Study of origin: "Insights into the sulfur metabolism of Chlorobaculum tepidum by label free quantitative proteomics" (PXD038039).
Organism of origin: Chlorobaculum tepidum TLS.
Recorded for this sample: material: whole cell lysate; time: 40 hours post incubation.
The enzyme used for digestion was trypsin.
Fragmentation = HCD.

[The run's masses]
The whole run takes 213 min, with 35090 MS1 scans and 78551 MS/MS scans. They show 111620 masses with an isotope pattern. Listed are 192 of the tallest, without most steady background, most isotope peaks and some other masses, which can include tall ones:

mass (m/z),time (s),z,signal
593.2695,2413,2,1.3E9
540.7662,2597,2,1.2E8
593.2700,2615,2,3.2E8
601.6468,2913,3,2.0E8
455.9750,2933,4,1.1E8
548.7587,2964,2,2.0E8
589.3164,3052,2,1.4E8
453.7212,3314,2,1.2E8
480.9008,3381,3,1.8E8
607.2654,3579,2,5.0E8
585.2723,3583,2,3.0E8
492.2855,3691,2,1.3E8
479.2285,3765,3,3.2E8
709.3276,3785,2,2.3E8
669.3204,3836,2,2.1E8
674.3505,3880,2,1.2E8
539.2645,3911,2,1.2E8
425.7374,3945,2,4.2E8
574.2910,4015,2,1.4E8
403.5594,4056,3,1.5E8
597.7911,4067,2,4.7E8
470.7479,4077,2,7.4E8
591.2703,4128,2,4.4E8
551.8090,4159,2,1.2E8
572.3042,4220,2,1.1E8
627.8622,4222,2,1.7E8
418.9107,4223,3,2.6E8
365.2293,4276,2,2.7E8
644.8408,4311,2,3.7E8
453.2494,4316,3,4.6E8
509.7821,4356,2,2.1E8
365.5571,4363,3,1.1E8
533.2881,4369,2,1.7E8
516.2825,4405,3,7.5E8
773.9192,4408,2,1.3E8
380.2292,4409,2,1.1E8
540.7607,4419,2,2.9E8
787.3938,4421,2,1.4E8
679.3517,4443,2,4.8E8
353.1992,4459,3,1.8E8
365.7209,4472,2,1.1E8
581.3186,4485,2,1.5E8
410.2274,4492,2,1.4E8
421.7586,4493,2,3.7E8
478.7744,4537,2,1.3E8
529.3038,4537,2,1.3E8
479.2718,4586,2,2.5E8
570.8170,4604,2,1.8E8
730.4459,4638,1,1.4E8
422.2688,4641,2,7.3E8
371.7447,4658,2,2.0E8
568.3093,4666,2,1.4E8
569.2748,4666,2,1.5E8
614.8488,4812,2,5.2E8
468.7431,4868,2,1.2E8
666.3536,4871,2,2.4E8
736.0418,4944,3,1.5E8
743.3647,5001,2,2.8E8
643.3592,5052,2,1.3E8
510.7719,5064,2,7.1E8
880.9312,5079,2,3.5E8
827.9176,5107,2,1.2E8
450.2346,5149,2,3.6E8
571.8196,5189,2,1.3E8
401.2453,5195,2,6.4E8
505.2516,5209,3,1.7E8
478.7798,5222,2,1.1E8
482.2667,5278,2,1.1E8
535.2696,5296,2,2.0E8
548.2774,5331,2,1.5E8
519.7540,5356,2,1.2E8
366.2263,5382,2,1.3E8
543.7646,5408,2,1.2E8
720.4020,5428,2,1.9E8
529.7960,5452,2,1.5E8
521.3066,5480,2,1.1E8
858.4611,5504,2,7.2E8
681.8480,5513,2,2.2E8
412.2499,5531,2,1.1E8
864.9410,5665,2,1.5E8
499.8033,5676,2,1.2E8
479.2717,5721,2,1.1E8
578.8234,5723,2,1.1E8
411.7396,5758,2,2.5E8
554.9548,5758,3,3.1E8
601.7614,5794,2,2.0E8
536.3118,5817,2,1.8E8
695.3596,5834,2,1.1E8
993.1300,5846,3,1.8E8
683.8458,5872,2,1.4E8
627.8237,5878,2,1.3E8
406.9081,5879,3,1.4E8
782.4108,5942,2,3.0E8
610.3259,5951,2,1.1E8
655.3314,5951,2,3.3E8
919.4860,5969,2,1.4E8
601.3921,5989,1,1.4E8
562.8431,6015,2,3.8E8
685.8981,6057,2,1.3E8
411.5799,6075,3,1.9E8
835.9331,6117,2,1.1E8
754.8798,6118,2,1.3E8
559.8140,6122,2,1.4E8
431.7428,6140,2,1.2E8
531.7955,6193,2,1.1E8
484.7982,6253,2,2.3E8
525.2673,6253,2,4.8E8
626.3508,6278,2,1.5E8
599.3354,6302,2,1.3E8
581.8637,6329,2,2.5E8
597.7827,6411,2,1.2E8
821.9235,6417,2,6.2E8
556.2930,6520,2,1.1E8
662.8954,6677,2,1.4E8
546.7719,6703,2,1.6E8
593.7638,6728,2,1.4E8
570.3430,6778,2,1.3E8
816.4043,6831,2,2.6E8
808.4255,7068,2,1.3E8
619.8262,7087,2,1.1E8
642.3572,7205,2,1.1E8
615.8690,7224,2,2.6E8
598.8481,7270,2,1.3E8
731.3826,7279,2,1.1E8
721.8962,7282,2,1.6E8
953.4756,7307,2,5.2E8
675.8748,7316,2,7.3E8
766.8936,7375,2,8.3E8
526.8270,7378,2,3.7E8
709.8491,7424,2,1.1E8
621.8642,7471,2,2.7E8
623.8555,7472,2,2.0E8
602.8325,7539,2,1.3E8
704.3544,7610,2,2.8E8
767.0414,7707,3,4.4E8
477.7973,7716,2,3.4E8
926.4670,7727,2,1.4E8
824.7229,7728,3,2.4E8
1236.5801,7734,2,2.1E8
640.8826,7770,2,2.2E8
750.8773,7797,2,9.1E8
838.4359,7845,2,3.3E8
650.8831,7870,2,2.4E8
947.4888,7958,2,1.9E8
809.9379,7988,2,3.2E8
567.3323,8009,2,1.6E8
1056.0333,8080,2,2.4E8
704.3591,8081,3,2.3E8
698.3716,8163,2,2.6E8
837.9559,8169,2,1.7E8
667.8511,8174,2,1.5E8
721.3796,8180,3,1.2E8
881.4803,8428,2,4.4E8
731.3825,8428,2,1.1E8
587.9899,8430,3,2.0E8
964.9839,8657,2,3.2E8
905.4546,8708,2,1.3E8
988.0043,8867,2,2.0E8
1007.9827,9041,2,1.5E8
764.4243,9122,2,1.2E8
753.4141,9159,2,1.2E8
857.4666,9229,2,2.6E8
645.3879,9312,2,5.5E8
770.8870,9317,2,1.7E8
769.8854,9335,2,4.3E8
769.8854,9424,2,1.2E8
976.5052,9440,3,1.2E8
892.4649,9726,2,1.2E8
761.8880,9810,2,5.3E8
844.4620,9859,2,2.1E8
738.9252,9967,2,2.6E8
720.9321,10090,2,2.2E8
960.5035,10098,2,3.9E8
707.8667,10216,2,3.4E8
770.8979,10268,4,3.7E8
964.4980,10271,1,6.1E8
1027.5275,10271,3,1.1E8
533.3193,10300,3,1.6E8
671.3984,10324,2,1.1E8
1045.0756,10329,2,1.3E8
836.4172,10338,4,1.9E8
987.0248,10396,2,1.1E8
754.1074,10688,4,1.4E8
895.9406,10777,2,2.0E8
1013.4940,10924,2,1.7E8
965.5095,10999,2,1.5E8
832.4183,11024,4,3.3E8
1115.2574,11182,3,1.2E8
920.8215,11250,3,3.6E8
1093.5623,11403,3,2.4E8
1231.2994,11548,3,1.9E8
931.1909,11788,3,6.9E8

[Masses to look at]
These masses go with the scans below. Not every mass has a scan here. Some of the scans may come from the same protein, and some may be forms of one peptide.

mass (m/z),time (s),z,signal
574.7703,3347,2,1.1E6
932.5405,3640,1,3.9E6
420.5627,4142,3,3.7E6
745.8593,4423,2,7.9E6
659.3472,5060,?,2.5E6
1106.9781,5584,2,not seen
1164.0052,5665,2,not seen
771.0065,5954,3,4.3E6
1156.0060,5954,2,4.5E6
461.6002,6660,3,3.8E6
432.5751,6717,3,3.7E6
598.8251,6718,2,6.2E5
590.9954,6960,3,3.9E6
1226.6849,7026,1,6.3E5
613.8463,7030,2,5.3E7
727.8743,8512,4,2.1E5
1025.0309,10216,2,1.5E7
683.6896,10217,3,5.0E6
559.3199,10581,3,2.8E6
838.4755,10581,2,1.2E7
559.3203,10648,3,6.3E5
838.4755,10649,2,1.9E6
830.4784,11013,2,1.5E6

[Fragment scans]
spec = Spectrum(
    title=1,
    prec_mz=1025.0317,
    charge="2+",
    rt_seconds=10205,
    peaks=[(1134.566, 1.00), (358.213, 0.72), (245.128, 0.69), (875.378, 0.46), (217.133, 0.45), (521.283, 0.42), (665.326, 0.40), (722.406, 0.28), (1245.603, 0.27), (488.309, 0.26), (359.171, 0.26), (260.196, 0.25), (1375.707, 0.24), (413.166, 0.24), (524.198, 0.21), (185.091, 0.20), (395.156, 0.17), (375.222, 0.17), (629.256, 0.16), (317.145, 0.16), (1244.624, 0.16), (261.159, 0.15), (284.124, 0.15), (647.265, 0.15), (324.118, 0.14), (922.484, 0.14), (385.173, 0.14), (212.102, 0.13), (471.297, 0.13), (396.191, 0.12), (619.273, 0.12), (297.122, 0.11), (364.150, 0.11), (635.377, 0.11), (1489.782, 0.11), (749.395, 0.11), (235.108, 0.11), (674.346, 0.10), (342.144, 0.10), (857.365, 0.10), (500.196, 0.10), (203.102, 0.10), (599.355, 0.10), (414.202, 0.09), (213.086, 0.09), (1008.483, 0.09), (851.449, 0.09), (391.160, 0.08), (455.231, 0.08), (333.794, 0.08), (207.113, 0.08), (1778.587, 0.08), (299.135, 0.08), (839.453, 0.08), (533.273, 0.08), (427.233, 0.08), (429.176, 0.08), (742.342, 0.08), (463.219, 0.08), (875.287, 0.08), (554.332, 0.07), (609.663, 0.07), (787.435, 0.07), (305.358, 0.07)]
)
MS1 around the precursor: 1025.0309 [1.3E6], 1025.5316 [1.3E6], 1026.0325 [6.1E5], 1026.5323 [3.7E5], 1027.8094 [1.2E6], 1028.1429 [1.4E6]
Labelled peaks:
260.196	y2
375.222	y3
488.309	y4
635.377	y5
722.406	y6
851.449	y7
922.484	y8
1134.566	y10
1375.707	y12
203.102	b2
317.145	b3
414.202	b4
674.346	b6
787.435	b7
1244.624	y11-18
1245.603	y11-17
185.091	b2-18
299.135	b3-18
396.191	b4-18
284.124	internal-PDA
358.213	internal-PFL
359.171	internal-NPF
364.150	internal-ESF
413.166	internal-PDAE
463.219	internal-SFID
471.297	internal-PFLL
500.196	internal-PDAES
599.355	internal-PFLLQ
647.265	internal-PDAESF
Assignment: TTNPFLLQPDAESFIDLK (0.99)
From: Hydroxyacylglutathione hydrolase, putative (CT2045, Q8KAV6)

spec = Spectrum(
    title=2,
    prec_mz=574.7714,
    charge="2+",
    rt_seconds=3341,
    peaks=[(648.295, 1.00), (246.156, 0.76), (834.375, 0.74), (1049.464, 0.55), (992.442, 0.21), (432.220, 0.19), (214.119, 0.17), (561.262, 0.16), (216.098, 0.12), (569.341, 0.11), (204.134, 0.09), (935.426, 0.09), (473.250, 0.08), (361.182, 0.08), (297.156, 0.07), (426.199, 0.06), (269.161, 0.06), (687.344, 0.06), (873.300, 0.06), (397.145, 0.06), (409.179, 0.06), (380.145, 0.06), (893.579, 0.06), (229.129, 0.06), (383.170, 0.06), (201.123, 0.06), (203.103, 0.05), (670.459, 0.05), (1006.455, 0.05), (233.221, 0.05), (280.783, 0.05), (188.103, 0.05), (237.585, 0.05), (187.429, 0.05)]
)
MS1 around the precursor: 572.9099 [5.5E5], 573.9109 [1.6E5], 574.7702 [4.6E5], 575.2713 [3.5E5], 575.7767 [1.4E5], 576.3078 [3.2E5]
Labelled peaks:
246.156	y2
361.182	y3
432.220	y4
561.262	y5
648.295	y6
834.375	y7
935.426	y8
992.442	y9
1049.464	y10
214.119	b3
229.129	y2-17
409.179	y7-17^2
297.156	b4-18
216.098	internal-GGT
Assignment: VGGTWSEADAR (0.99)
From: Hydroxyacylglutathione hydrolase, putative (CT2045, Q8KAV6)

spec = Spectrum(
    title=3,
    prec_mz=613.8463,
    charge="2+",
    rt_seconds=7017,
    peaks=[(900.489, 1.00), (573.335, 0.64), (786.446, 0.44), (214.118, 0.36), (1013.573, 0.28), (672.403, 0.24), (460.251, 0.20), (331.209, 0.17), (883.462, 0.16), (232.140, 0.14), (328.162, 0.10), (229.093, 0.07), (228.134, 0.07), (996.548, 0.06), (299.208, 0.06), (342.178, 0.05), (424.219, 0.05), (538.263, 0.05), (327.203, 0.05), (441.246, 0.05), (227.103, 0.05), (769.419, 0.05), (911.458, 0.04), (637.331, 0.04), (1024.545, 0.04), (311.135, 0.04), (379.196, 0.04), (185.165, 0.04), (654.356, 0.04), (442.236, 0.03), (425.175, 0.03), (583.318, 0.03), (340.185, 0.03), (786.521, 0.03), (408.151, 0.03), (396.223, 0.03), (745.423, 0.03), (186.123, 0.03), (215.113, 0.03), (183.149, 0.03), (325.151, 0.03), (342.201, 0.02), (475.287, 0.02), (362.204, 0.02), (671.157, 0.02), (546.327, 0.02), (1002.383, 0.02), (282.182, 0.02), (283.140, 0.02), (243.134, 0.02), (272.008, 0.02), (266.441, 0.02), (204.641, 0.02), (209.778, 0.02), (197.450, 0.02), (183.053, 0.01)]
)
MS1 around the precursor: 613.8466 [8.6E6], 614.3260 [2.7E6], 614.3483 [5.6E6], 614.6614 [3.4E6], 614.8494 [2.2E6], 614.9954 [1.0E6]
Labelled peaks:
232.140	y2
331.209	y3
460.251	y4
573.335	y5
672.403	y6
786.446	y7
900.489	y8
1013.573	y9
214.118	b3
327.203	b4
441.246	b5
654.356	b7
215.113	y2-17
442.236	y4-18
769.419	y7-17
883.462	y8-17
996.548	y9-17
424.219	b5-17
538.263	b6-17
637.331	b7-17
186.123	a3
299.208	a4
228.134	internal-IN
229.093	internal-NN
243.134	internal-LE
328.162	internal-NNV
342.178	internal-INN
342.201	internal-VLE
Assignment: GGVINNVLEVGR (0.99)
From: Small ribosomal subunit protein bS6 (rpsF, Q8KAM1)

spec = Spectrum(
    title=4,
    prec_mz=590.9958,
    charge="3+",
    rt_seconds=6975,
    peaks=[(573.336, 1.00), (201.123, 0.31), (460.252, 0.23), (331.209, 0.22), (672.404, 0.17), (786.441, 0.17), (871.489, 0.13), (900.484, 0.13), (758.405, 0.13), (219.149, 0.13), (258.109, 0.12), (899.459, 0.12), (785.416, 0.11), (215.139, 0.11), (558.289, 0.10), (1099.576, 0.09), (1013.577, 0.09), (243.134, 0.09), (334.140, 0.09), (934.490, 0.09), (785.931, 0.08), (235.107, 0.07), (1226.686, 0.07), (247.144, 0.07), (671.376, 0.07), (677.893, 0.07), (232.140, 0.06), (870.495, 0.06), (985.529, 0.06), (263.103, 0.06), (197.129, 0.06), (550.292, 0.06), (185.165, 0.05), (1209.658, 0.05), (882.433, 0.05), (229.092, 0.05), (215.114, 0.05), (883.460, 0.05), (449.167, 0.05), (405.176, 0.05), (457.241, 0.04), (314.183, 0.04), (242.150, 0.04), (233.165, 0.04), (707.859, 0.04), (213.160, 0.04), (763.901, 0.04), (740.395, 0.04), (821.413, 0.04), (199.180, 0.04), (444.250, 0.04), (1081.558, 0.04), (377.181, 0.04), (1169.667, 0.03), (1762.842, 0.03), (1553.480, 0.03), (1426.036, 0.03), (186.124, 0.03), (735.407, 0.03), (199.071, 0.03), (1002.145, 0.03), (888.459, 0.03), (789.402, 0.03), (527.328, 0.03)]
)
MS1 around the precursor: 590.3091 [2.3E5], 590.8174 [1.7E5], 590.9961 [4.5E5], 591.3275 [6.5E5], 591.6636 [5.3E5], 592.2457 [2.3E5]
Relative to scan 3, this peptide measures about 544.29 Da heavier. Shared peaks include scan 3's y2, y3, y4, y5, y6, y7, y8 and y9. Moved by the same mass: scan 3's b3 to 758.405 (b8 here), b4 to 871.489 (b9 here), b5 to 985.529 (b10 here).
Labelled peaks:
232.140	y2
331.209	y3
460.252	y4
573.336	y5
672.404	y6
786.441	y7
900.484	y8
1013.577	y9
1169.667	y11
1226.686	y12
677.893	y13^2
735.407	y14^2
785.931	y15^2
201.123	b2
758.405	b8
871.489	b9
985.529	b10
1099.576	b11
550.292	b11^2
215.114	y2-17
314.183	y3-17
883.460	y8-17
1209.658	y12-17
740.395	b8-18
1081.558	b11-18
185.165	internal-VI-28
186.124	internal-KG
213.160	internal-VI
215.139	internal-LE-28
229.092	internal-NN
243.134	internal-LE
Assignment: TVTDKGGVINNVLEVGR (0.99)
From: Small ribosomal subunit protein bS6 (rpsF, Q8KAM1)

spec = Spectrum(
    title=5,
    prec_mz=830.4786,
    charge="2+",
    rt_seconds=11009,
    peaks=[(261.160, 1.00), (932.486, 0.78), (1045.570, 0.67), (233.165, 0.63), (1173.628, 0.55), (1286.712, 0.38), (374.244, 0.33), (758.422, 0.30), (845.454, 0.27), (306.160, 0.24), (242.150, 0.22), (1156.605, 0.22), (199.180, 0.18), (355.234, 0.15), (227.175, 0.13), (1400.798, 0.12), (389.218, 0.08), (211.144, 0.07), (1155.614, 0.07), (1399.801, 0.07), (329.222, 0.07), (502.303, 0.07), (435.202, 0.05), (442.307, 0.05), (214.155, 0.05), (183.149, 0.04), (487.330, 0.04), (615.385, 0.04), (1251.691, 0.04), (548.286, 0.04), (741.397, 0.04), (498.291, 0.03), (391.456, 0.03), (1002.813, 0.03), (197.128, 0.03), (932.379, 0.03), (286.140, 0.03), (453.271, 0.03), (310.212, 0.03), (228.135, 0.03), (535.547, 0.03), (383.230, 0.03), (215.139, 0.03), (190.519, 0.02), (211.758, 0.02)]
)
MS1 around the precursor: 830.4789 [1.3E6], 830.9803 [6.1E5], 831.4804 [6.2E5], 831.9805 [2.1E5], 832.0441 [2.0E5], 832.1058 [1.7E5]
Labelled peaks:
306.160	y2
435.202	y3
548.286	y4
758.422	y6
845.454	y7
932.486	y8
1045.570	y9
1173.628	y10
1286.712	y11
1399.801	y12
261.160	b2
374.244	b3
487.330	b4
615.385	b5
741.397	y6-17
1155.614	y10-18
1156.605	y10-17
233.165	a2
183.149	internal-PL-28
199.180	internal-LI-28
211.144	internal-PL
214.155	internal-IQ-28
227.175	internal-LI
242.150	internal-IQ
355.234	internal-IIQ
453.271	internal-PLLE
1400.798	y12 M+1
Assignment: FLIIQLSSPLLEMR (0.99)
From: Small ribosomal subunit protein bS6 (rpsF, Q8KAM1)

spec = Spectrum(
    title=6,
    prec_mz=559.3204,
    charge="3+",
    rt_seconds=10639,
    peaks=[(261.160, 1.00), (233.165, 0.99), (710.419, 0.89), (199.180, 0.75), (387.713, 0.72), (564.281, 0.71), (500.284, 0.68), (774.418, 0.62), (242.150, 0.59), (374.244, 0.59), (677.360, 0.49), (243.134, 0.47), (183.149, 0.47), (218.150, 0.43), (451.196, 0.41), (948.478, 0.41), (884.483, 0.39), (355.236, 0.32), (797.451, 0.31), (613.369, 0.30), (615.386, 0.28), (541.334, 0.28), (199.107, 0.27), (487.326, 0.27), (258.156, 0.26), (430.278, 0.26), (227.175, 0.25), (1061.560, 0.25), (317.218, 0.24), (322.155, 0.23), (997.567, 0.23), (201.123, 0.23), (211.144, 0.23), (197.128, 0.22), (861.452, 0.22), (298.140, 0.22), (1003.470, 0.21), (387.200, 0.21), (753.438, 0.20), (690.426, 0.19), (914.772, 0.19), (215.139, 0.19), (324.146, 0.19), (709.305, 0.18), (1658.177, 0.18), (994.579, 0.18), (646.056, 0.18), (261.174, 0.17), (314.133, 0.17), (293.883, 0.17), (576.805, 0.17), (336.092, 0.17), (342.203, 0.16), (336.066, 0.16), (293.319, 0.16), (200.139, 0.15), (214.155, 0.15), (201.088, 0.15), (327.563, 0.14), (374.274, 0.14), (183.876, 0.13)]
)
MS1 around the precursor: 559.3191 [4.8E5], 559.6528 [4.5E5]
Compared with scan 5, this peptide measures about 16.00 Da heavier. Recurring here: that scan's b2, b3, b4 and b5. Shifted by that mass: that scan's y2 to 322.155, y3 to 451.196, y4 to 564.281, y6 to 774.418, y7 to 861.452.
Labelled peaks:
322.155	y2
451.196	y3
564.281	y4
677.360	y5
774.418	y6
387.713	y6^2
861.452	y7
948.478	y8
1061.560	y9
261.160	b2
374.244	b3
487.326	b4
615.386	b5
258.156	y2-64
387.200	y3-64
500.284	y4-64
613.369	y5-64
710.419	y6-64
797.451	y7-64
884.483	y8-64
997.567	y9-64
233.165	a2
355.236	internal-IIQ
Assignment: FLIIQLSSPLLEM[Oxidation]R (0.99)
From: Small ribosomal subunit protein bS6 (rpsF, Q8KAM1)

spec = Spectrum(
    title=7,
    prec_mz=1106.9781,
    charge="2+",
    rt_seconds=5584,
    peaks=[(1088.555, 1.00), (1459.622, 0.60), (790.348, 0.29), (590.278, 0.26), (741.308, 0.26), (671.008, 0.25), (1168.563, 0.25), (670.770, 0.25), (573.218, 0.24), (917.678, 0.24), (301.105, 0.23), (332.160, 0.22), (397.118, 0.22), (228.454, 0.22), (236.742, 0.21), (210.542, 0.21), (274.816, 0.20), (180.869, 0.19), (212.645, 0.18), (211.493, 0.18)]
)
Labelled peaks:
590.278	y6
790.348	y8
1459.622	y14
332.160	b3-18
Assignment: YSVM[Oxidation]LGSPEDQAEAEADADAK (0.60)
From: Small ribosomal subunit protein bS6 (rpsF, Q8KAM1), if the peptide is right

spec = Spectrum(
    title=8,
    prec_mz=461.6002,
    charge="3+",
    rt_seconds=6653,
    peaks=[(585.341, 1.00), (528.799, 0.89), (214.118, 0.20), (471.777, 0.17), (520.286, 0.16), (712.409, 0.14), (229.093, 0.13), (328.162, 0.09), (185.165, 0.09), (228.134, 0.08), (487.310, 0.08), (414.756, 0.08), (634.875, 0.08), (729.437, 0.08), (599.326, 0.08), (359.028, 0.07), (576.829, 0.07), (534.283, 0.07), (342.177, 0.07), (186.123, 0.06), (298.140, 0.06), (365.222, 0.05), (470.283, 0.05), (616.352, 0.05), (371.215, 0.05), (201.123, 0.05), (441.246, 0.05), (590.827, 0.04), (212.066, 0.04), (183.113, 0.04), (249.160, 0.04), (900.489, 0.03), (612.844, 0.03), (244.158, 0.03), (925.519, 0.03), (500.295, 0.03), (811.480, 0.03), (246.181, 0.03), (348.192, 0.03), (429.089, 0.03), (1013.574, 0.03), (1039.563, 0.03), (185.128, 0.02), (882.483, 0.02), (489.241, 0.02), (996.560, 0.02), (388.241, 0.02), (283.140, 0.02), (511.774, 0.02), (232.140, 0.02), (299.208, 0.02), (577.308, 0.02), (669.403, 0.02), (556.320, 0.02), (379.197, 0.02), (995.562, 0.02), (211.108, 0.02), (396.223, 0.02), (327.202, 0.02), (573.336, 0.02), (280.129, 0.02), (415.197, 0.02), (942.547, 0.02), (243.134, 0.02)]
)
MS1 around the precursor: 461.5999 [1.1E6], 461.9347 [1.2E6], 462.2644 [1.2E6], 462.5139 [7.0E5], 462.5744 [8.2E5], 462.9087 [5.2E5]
Relative to scan 3, the neutral mass is about 156.10 Da heavier. Shared peaks include scan 3's b3, b4 and b5. Moved by the same mass: that scan's y2 to 388.241 (y3 here), y3 to 487.310 (y4 here), y4 to 616.352 (y5 here), y5 to 729.437 (y6 here), y7 to 942.547 (y8 here).
Labelled peaks:
388.241	y3
487.310	y4
244.158	y4^2
616.352	y5
729.437	y6
365.222	y6^2
414.756	y7^2
942.547	y8
471.777	y8^2
528.799	y9^2
585.341	y10^2
634.875	y11^2
214.118	b3
327.202	b4
441.246	b5
371.215	y3-17
470.283	y4-17
599.326	y5-17
712.409	y6-17
811.480	y7-17
925.519	y8-17
1039.563	y9-17
520.286	y9-17^2
576.829	y10-17^2
186.123	a3
299.208	a4
228.134	internal-IN
229.093	internal-NN
243.134	internal-LE
328.162	internal-NNV
342.177	internal-INN
Assignment: GGVINNVLEVGRR (0.99)
From: Small ribosomal subunit protein bS6 (rpsF, Q8KAM1)

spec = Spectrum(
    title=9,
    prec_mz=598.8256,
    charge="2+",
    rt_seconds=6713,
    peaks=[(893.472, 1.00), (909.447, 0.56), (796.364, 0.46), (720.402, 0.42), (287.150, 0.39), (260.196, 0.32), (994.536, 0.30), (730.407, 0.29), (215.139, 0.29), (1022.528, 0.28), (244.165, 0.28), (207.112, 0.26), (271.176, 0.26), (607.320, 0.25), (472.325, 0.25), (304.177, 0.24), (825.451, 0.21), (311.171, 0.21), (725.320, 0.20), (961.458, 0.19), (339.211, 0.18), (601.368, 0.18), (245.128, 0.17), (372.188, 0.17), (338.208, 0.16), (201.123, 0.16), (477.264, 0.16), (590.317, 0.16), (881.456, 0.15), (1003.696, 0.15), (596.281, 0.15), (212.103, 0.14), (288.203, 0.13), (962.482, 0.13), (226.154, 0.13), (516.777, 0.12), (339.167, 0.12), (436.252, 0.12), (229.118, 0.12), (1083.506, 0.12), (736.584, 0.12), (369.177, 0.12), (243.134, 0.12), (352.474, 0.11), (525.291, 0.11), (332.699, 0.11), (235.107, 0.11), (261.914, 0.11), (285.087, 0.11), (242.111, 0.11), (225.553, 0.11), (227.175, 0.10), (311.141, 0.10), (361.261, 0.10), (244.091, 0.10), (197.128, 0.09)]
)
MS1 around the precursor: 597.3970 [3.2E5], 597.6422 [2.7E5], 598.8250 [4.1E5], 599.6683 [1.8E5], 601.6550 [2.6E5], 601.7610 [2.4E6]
Labelled peaks:
288.203	y2
472.325	y4
601.368	y5
730.407	y6
893.472	y7
525.291	y8^2
304.177	b2
596.281	b4
725.320	b5
796.364	b6
909.447	b7
1022.528	b8
271.176	y2-17
516.777	y8-17^2
287.150	b2-17
881.456	a7
994.536	a8
590.317	precursor-17^2
227.175	internal-IL
Assignment: FRYEEAILR (0.99)
From: Small ribosomal subunit protein bS6 (rpsF, Q8KAM1)

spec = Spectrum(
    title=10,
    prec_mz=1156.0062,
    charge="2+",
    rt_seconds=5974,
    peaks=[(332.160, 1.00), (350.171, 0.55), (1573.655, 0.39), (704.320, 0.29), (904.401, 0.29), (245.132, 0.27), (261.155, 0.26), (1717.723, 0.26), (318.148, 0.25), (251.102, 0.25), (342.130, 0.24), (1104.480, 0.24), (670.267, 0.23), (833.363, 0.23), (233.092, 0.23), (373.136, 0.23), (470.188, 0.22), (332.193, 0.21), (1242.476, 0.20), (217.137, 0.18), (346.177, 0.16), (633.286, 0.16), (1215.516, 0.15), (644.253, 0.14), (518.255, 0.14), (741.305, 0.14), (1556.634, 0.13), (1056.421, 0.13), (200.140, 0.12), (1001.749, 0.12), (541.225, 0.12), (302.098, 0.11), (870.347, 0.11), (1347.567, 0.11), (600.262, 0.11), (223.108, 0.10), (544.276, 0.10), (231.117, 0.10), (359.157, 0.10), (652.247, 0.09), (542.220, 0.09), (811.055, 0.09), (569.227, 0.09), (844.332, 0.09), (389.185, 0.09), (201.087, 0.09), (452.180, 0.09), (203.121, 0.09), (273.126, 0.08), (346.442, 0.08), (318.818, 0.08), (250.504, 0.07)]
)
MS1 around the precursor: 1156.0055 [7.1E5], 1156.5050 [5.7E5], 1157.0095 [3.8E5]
Labelled peaks:
261.155	y2
332.193	y3
518.255	y5
633.286	y6
704.320	y7
833.363	y8
904.401	y9
1104.480	y11
1347.567	y13
1573.655	y15
1717.723	y17
251.102	b2
350.171	b3
1215.516	y12-17
1556.634	y15-17
233.092	b2-18
332.160	b3-18
223.108	a2
200.140	internal-AK
201.087	internal-AE
203.121	internal-VM-28
217.137	internal-ML-28
231.117	internal-VM
245.132	internal-ML
302.098	internal-DAD
318.148	internal-SVM
342.130	internal-PED
373.136	internal-EDQ
389.185	internal-MLGS
470.188	internal-PEDQ
541.225	internal-PEDQA
670.267	internal-PEDQAE
Assignment: YSVMLGSPEDQAEAEADADAKN (0.99)
From: Small ribosomal subunit protein bS6 (rpsF, Q8KAM1)

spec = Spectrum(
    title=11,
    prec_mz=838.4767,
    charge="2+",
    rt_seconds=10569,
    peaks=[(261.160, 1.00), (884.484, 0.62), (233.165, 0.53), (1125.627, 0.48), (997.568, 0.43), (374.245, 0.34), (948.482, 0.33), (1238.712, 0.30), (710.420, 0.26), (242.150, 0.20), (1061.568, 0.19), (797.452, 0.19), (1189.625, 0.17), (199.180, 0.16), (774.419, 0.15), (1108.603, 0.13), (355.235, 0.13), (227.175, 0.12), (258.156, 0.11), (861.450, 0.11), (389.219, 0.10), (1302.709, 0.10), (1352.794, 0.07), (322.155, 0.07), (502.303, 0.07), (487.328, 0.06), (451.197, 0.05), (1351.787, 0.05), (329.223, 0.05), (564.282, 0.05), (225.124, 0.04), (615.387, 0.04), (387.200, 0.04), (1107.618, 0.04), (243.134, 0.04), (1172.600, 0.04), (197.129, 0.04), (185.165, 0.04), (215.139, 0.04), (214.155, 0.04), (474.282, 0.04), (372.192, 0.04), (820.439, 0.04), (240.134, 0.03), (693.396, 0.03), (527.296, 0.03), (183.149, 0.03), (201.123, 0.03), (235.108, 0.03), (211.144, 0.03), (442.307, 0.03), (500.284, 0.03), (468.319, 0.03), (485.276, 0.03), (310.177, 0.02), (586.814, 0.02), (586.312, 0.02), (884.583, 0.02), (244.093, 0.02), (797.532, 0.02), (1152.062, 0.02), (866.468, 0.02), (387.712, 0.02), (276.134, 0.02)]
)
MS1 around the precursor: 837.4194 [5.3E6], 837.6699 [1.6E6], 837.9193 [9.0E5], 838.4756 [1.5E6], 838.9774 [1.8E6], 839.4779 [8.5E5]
The same neutral mass as scan 6, in a different charge state. Recurring here: scan 6's b5, y2, y3, y4, y6, y7, y8 and y9.
Labelled peaks:
322.155	y2
451.197	y3
564.282	y4
774.419	y6
861.450	y7
948.482	y8
1061.568	y9
1189.625	y10
1302.709	y11
261.160	b2
374.245	b3
487.328	b4
615.387	b5
258.156	y2-64
387.200	y3-64
500.284	y4-64
710.420	y6-64
797.452	y7-64
884.484	y8-64
997.568	y9-64
1125.627	y10-64
1172.600	y10-17
586.312	y10-18^2
1238.712	y11-64
1351.787	y12-64
233.165	a2
183.149	internal-PL-28
199.180	internal-LI-28
201.123	internal-LS
211.144	internal-PL
214.155	internal-IQ-28
215.139	internal-LE-28
225.124	internal-LE-18
227.175	internal-LI
242.150	internal-IQ
243.134	internal-LE
355.235	internal-IIQ
468.319	internal-LIIQ
586.814	y10-18^2 M+1
1352.794	y12-64 M+1
Assignment: FLIIQLSSPLLEM[Oxidation]R (0.99)
From: Small ribosomal subunit protein bS6 (rpsF, Q8KAM1)

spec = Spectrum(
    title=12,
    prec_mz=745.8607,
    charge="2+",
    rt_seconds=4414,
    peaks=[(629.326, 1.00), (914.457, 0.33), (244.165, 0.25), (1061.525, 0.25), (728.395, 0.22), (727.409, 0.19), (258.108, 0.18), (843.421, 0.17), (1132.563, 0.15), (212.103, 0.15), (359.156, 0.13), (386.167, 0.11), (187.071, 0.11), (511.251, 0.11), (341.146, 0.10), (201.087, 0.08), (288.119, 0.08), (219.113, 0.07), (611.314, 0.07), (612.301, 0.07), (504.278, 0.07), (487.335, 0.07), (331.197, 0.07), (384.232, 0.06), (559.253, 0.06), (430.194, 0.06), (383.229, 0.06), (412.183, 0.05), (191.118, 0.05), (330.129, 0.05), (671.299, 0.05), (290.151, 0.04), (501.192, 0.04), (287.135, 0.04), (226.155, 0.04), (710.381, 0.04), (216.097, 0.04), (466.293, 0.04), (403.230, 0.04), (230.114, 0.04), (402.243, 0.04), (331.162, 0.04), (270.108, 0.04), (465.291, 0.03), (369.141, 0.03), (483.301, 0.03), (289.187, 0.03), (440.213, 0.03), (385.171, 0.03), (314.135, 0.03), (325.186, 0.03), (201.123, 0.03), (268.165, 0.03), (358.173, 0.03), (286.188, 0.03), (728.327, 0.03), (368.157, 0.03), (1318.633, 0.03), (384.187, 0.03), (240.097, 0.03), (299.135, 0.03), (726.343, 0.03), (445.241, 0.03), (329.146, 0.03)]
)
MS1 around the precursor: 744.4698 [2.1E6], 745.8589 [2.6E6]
Labelled peaks:
244.165	y2
331.197	y3
445.241	y4
629.326	y6
843.421	y8
914.457	y9
1061.525	y10
1132.563	y11
1318.633	y13
230.114	b3
359.156	b4
430.194	b5
226.155	y2-18
611.314	y6-18
612.301	y6-17
726.343	y7-18
212.103	b3-18
341.146	b4-18
412.183	b5-18
559.253	b6-18
331.162	a4
187.071	internal-GE
191.118	internal-AF-28
201.087	internal-EA
219.113	internal-AF
240.097	internal-GEA-18
258.108	internal-GEA
270.108	internal-TGE-18
288.119	internal-TGE
290.151	internal-AFA
299.135	internal-PSN
386.167	internal-PSNS
Assignment: ATGEAFAVDPSNSPK (0.98)
From: Hydroxyacylglutathione hydrolase, putative (CT2045, Q8KAV6)

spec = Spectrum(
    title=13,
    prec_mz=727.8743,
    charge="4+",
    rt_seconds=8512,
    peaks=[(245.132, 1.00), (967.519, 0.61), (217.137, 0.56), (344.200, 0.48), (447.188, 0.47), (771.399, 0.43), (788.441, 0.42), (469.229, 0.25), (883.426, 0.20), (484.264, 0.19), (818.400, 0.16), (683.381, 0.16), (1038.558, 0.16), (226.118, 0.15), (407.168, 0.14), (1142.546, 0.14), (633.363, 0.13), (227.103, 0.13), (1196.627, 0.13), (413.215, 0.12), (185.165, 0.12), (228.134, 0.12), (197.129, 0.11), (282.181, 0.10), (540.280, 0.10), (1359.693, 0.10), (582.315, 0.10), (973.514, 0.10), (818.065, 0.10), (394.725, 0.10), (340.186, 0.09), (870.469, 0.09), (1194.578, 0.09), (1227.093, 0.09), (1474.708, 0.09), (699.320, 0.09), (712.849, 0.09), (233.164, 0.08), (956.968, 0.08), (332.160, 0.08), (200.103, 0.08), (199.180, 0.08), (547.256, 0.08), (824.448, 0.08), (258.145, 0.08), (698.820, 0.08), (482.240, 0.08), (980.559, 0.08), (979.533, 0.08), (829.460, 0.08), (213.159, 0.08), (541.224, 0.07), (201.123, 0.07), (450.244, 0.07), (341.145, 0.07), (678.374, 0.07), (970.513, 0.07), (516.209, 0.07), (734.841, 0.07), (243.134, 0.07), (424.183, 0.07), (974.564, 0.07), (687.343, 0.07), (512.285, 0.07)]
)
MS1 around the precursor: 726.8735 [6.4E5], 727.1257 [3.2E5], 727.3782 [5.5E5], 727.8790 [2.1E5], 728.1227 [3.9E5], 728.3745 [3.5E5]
Labelled peaks:
413.215	y3
771.399	y7
870.469	y8
967.519	y9
484.264	y9^2
1038.558	y10
1196.627	y12
1359.693	y13
1474.708	y14
883.426	y17^2
956.968	y18^2
1142.546	y22^2
818.065	y24^3
245.132	b2
344.200	b3
258.145	y2-18
979.533	b10-17
217.137	a2
185.165	internal-VL-28
197.129	internal-PV
213.159	internal-VL
226.118	internal-PAG
282.181	internal-LPA
407.168	internal-PGHD
540.280	internal-PAGTNV
818.400	y24^3 M+1
Assignment: LMVLPAGTNVFPGHDYGTAPVSTIGHEK (0.99)
From: Hydroxyacylglutathione hydrolase, putative (CT2045, Q8KAV6)

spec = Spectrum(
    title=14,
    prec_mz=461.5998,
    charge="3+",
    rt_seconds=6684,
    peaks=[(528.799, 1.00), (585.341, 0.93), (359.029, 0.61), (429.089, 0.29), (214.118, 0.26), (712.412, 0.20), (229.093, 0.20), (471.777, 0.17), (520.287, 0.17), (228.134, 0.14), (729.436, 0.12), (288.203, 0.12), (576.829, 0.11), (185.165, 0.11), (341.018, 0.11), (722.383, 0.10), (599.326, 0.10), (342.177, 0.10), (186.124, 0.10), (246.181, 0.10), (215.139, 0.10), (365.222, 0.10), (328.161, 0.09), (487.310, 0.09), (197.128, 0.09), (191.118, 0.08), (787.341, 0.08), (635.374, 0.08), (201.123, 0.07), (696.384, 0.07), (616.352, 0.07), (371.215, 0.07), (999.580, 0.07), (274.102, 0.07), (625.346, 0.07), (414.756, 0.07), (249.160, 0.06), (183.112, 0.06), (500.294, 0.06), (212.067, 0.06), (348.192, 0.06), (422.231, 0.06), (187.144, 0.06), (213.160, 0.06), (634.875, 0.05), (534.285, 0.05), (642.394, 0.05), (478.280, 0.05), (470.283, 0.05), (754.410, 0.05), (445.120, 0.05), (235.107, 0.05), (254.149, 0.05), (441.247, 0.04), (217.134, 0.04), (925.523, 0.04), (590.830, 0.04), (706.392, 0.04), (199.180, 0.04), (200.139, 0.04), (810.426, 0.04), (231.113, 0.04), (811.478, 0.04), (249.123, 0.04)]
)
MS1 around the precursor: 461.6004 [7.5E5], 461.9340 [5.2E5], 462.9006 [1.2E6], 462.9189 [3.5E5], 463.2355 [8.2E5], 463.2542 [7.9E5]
Same precursor as scan 8. Recurring here: scan 8's y5, y6, y6^2, y7^2, y8^2, y9^2, y10^2 and y11^2.
Labelled peaks:
487.310	y4
616.352	y5
729.436	y6
365.222	y6^2
414.756	y7^2
471.777	y8^2
528.799	y9^2
585.341	y10^2
634.875	y11^2
214.118	b3
441.247	b5
371.215	y3-17
470.283	y4-17
599.326	y5-17
712.412	y6-17
811.478	y7-17
925.523	y8-17
520.287	y9-17^2
576.829	y10-17^2
186.124	a3
185.165	internal-VI-28
200.139	internal-IN-28
213.160	internal-VI
228.134	internal-IN
229.093	internal-NN
328.161	internal-NNV
342.177	internal-INN
635.374	y11^2 M+1
Assignment: GGVINNVLEVGRR (0.99)
From: Small ribosomal subunit protein bS6 (rpsF, Q8KAM1)

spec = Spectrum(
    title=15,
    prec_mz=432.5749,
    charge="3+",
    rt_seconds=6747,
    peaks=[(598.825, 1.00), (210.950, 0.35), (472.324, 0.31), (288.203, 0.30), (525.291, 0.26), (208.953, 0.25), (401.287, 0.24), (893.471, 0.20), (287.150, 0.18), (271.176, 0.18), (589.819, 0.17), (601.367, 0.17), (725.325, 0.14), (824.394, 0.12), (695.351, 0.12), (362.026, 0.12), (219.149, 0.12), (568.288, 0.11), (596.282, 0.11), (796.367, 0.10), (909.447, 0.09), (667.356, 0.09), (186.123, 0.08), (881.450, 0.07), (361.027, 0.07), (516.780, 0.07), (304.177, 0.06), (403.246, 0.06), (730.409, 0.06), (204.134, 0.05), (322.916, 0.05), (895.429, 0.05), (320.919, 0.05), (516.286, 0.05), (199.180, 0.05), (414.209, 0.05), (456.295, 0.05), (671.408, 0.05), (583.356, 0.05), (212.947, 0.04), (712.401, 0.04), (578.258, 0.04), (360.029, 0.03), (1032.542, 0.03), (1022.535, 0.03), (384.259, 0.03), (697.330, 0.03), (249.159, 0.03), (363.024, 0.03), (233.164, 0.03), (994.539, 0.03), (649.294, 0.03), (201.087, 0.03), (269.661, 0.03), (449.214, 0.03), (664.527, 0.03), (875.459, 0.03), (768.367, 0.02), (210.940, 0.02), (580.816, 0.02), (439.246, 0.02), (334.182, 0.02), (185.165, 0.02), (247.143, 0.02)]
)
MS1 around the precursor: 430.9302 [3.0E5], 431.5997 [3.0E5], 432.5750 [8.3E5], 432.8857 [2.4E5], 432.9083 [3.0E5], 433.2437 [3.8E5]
Against scan 9, this peptide measures about 99.07 Da heavier. The two peak together, so the shorter may have broken off the longer in the ion source. Recurring here: that scan's y2, y4, y5, y6, y7 and y8^2. Shifted by that mass: scan 9's b2 to 403.246 (b3 here), b4 to 695.351 (b5 here), b5 to 824.394 (b6 here), b6 to 895.429 (b7 here).
Labelled peaks:
288.203	y2
401.287	y3
472.324	y4
601.367	y5
730.409	y6
893.471	y7
525.291	y8^2
598.825	y9^2
247.143	b2
403.246	b3
695.351	b5
824.394	b6
895.429	b7
271.176	y2-17
384.259	y3-17
583.356	y5-18
712.401	y6-18
875.459	y7-18
1032.542	y8-17
516.286	y8-18^2
516.780	y8-17^2
589.819	y9-18^2
219.149	a2
667.356	a5
201.087	internal-EA
304.177	internal-FR
449.214	internal-RYE
578.258	internal-RYEE
596.282	internal-FRYE
Assignment: VFRYEEAILR (0.99)
From: Small ribosomal subunit protein bS6 (rpsF, Q8KAM1)

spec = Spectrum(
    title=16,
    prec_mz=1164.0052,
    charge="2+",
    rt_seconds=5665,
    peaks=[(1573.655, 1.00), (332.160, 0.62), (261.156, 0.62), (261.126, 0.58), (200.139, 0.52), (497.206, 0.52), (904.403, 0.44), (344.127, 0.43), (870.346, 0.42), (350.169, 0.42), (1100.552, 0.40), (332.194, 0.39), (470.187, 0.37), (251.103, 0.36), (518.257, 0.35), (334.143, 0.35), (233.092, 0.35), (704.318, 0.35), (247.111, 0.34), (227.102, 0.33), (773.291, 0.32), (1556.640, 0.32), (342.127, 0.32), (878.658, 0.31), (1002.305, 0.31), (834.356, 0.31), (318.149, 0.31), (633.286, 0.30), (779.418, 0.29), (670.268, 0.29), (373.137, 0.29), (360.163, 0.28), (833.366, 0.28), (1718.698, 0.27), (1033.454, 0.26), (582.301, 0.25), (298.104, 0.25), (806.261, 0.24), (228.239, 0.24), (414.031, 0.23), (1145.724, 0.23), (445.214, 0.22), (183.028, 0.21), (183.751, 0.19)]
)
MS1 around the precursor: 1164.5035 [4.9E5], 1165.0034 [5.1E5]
Relative to scan 10, this peptide measures about 16.00 Da heavier. Recurring here: that scan's y2, y3, y5, y6, y7, y8, y9 and y15.
Labelled peaks:
261.156	y2
332.194	y3
518.257	y5
633.286	y6
704.318	y7
833.366	y8
904.403	y9
1033.454	y10
1573.655	y15
251.103	b2
350.169	b3
497.206	b4
1556.640	y15-17
233.092	b2-18
332.160	b3-18
200.139	internal-AK
227.102	internal-PE
247.111	internal-VM[Oxidation]
261.126	internal-M[Oxidation]L
318.149	internal-M[Oxidation]LG
334.143	internal-SVM[Oxidation]
342.127	internal-PED
373.137	internal-EDQ
470.187	internal-PEDQ
670.268	internal-PEDQAE
Assignment: YSVM[Oxidation]LGSPEDQAEAEADADAKN (0.99)
From: Small ribosomal subunit protein bS6 (rpsF, Q8KAM1)

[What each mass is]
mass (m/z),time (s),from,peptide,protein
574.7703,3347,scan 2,VGGTWSEADAR,"Hydroxyacylglutathione hydrolase, putative (Q8KAV6)"
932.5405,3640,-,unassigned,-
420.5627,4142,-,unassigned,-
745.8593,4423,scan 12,ATGEAFAVDPSNSPK,"Hydroxyacylglutathione hydrolase, putative (Q8KAV6)"
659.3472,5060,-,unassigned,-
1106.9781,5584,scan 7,YSVM[Oxidation]LGSPEDQAEAEADADAK (uncertain),"rpsF, if the peptide is right"
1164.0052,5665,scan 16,YSVM[Oxidation]LGSPEDQAEAEADADAKN,rpsF
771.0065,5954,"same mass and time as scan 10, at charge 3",YSVMLGSPEDQAEAEADADAKN,rpsF
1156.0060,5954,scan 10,YSVMLGSPEDQAEAEADADAKN,rpsF
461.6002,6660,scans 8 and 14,GGVINNVLEVGRR,rpsF
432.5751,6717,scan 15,VFRYEEAILR,rpsF
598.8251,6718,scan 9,FRYEEAILR,rpsF
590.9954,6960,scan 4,TVTDKGGVINNVLEVGR,rpsF
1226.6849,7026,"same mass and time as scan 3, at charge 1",GGVINNVLEVGR,rpsF
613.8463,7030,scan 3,GGVINNVLEVGR,rpsF
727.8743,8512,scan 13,LMVLPAGTNVFPGHDYGTAPVSTIGHEK,"Hydroxyacylglutathione hydrolase, putative (Q8KAV6)"
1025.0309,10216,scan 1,TTNPFLLQPDAESFIDLK,"Hydroxyacylglutathione hydrolase, putative (Q8KAV6)"
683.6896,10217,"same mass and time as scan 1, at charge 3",TTNPFLLQPDAESFIDLK,"Hydroxyacylglutathione hydrolase, putative (Q8KAV6)"
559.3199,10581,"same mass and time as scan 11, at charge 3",FLIIQLSSPLLEM[Oxidation]R,rpsF
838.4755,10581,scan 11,FLIIQLSSPLLEM[Oxidation]R,rpsF
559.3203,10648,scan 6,FLIIQLSSPLLEM[Oxidation]R,rpsF
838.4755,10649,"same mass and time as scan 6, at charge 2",FLIIQLSSPLLEM[Oxidation]R,rpsF
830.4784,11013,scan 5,FLIIQLSSPLLEMR,rpsF

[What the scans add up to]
- Scans 1, 2, 12 and 13: 4 peptides of Hydroxyacylglutathione hydrolase, putative (CT2045, Q8KAV6). These scans cover residues 24-38, 137-147 and 157-202 of its 215 residues.
- Scans 3, 4, 5, 6, 8, 9, 10, 11, 14, 15 and 16: 7 peptides of Small ribosomal subunit protein bS6 (rpsF, Q8KAM1). These scans cover residues 32-49, 81-104 and 110-131 of its 131 residues. Scan 7 may belong here too.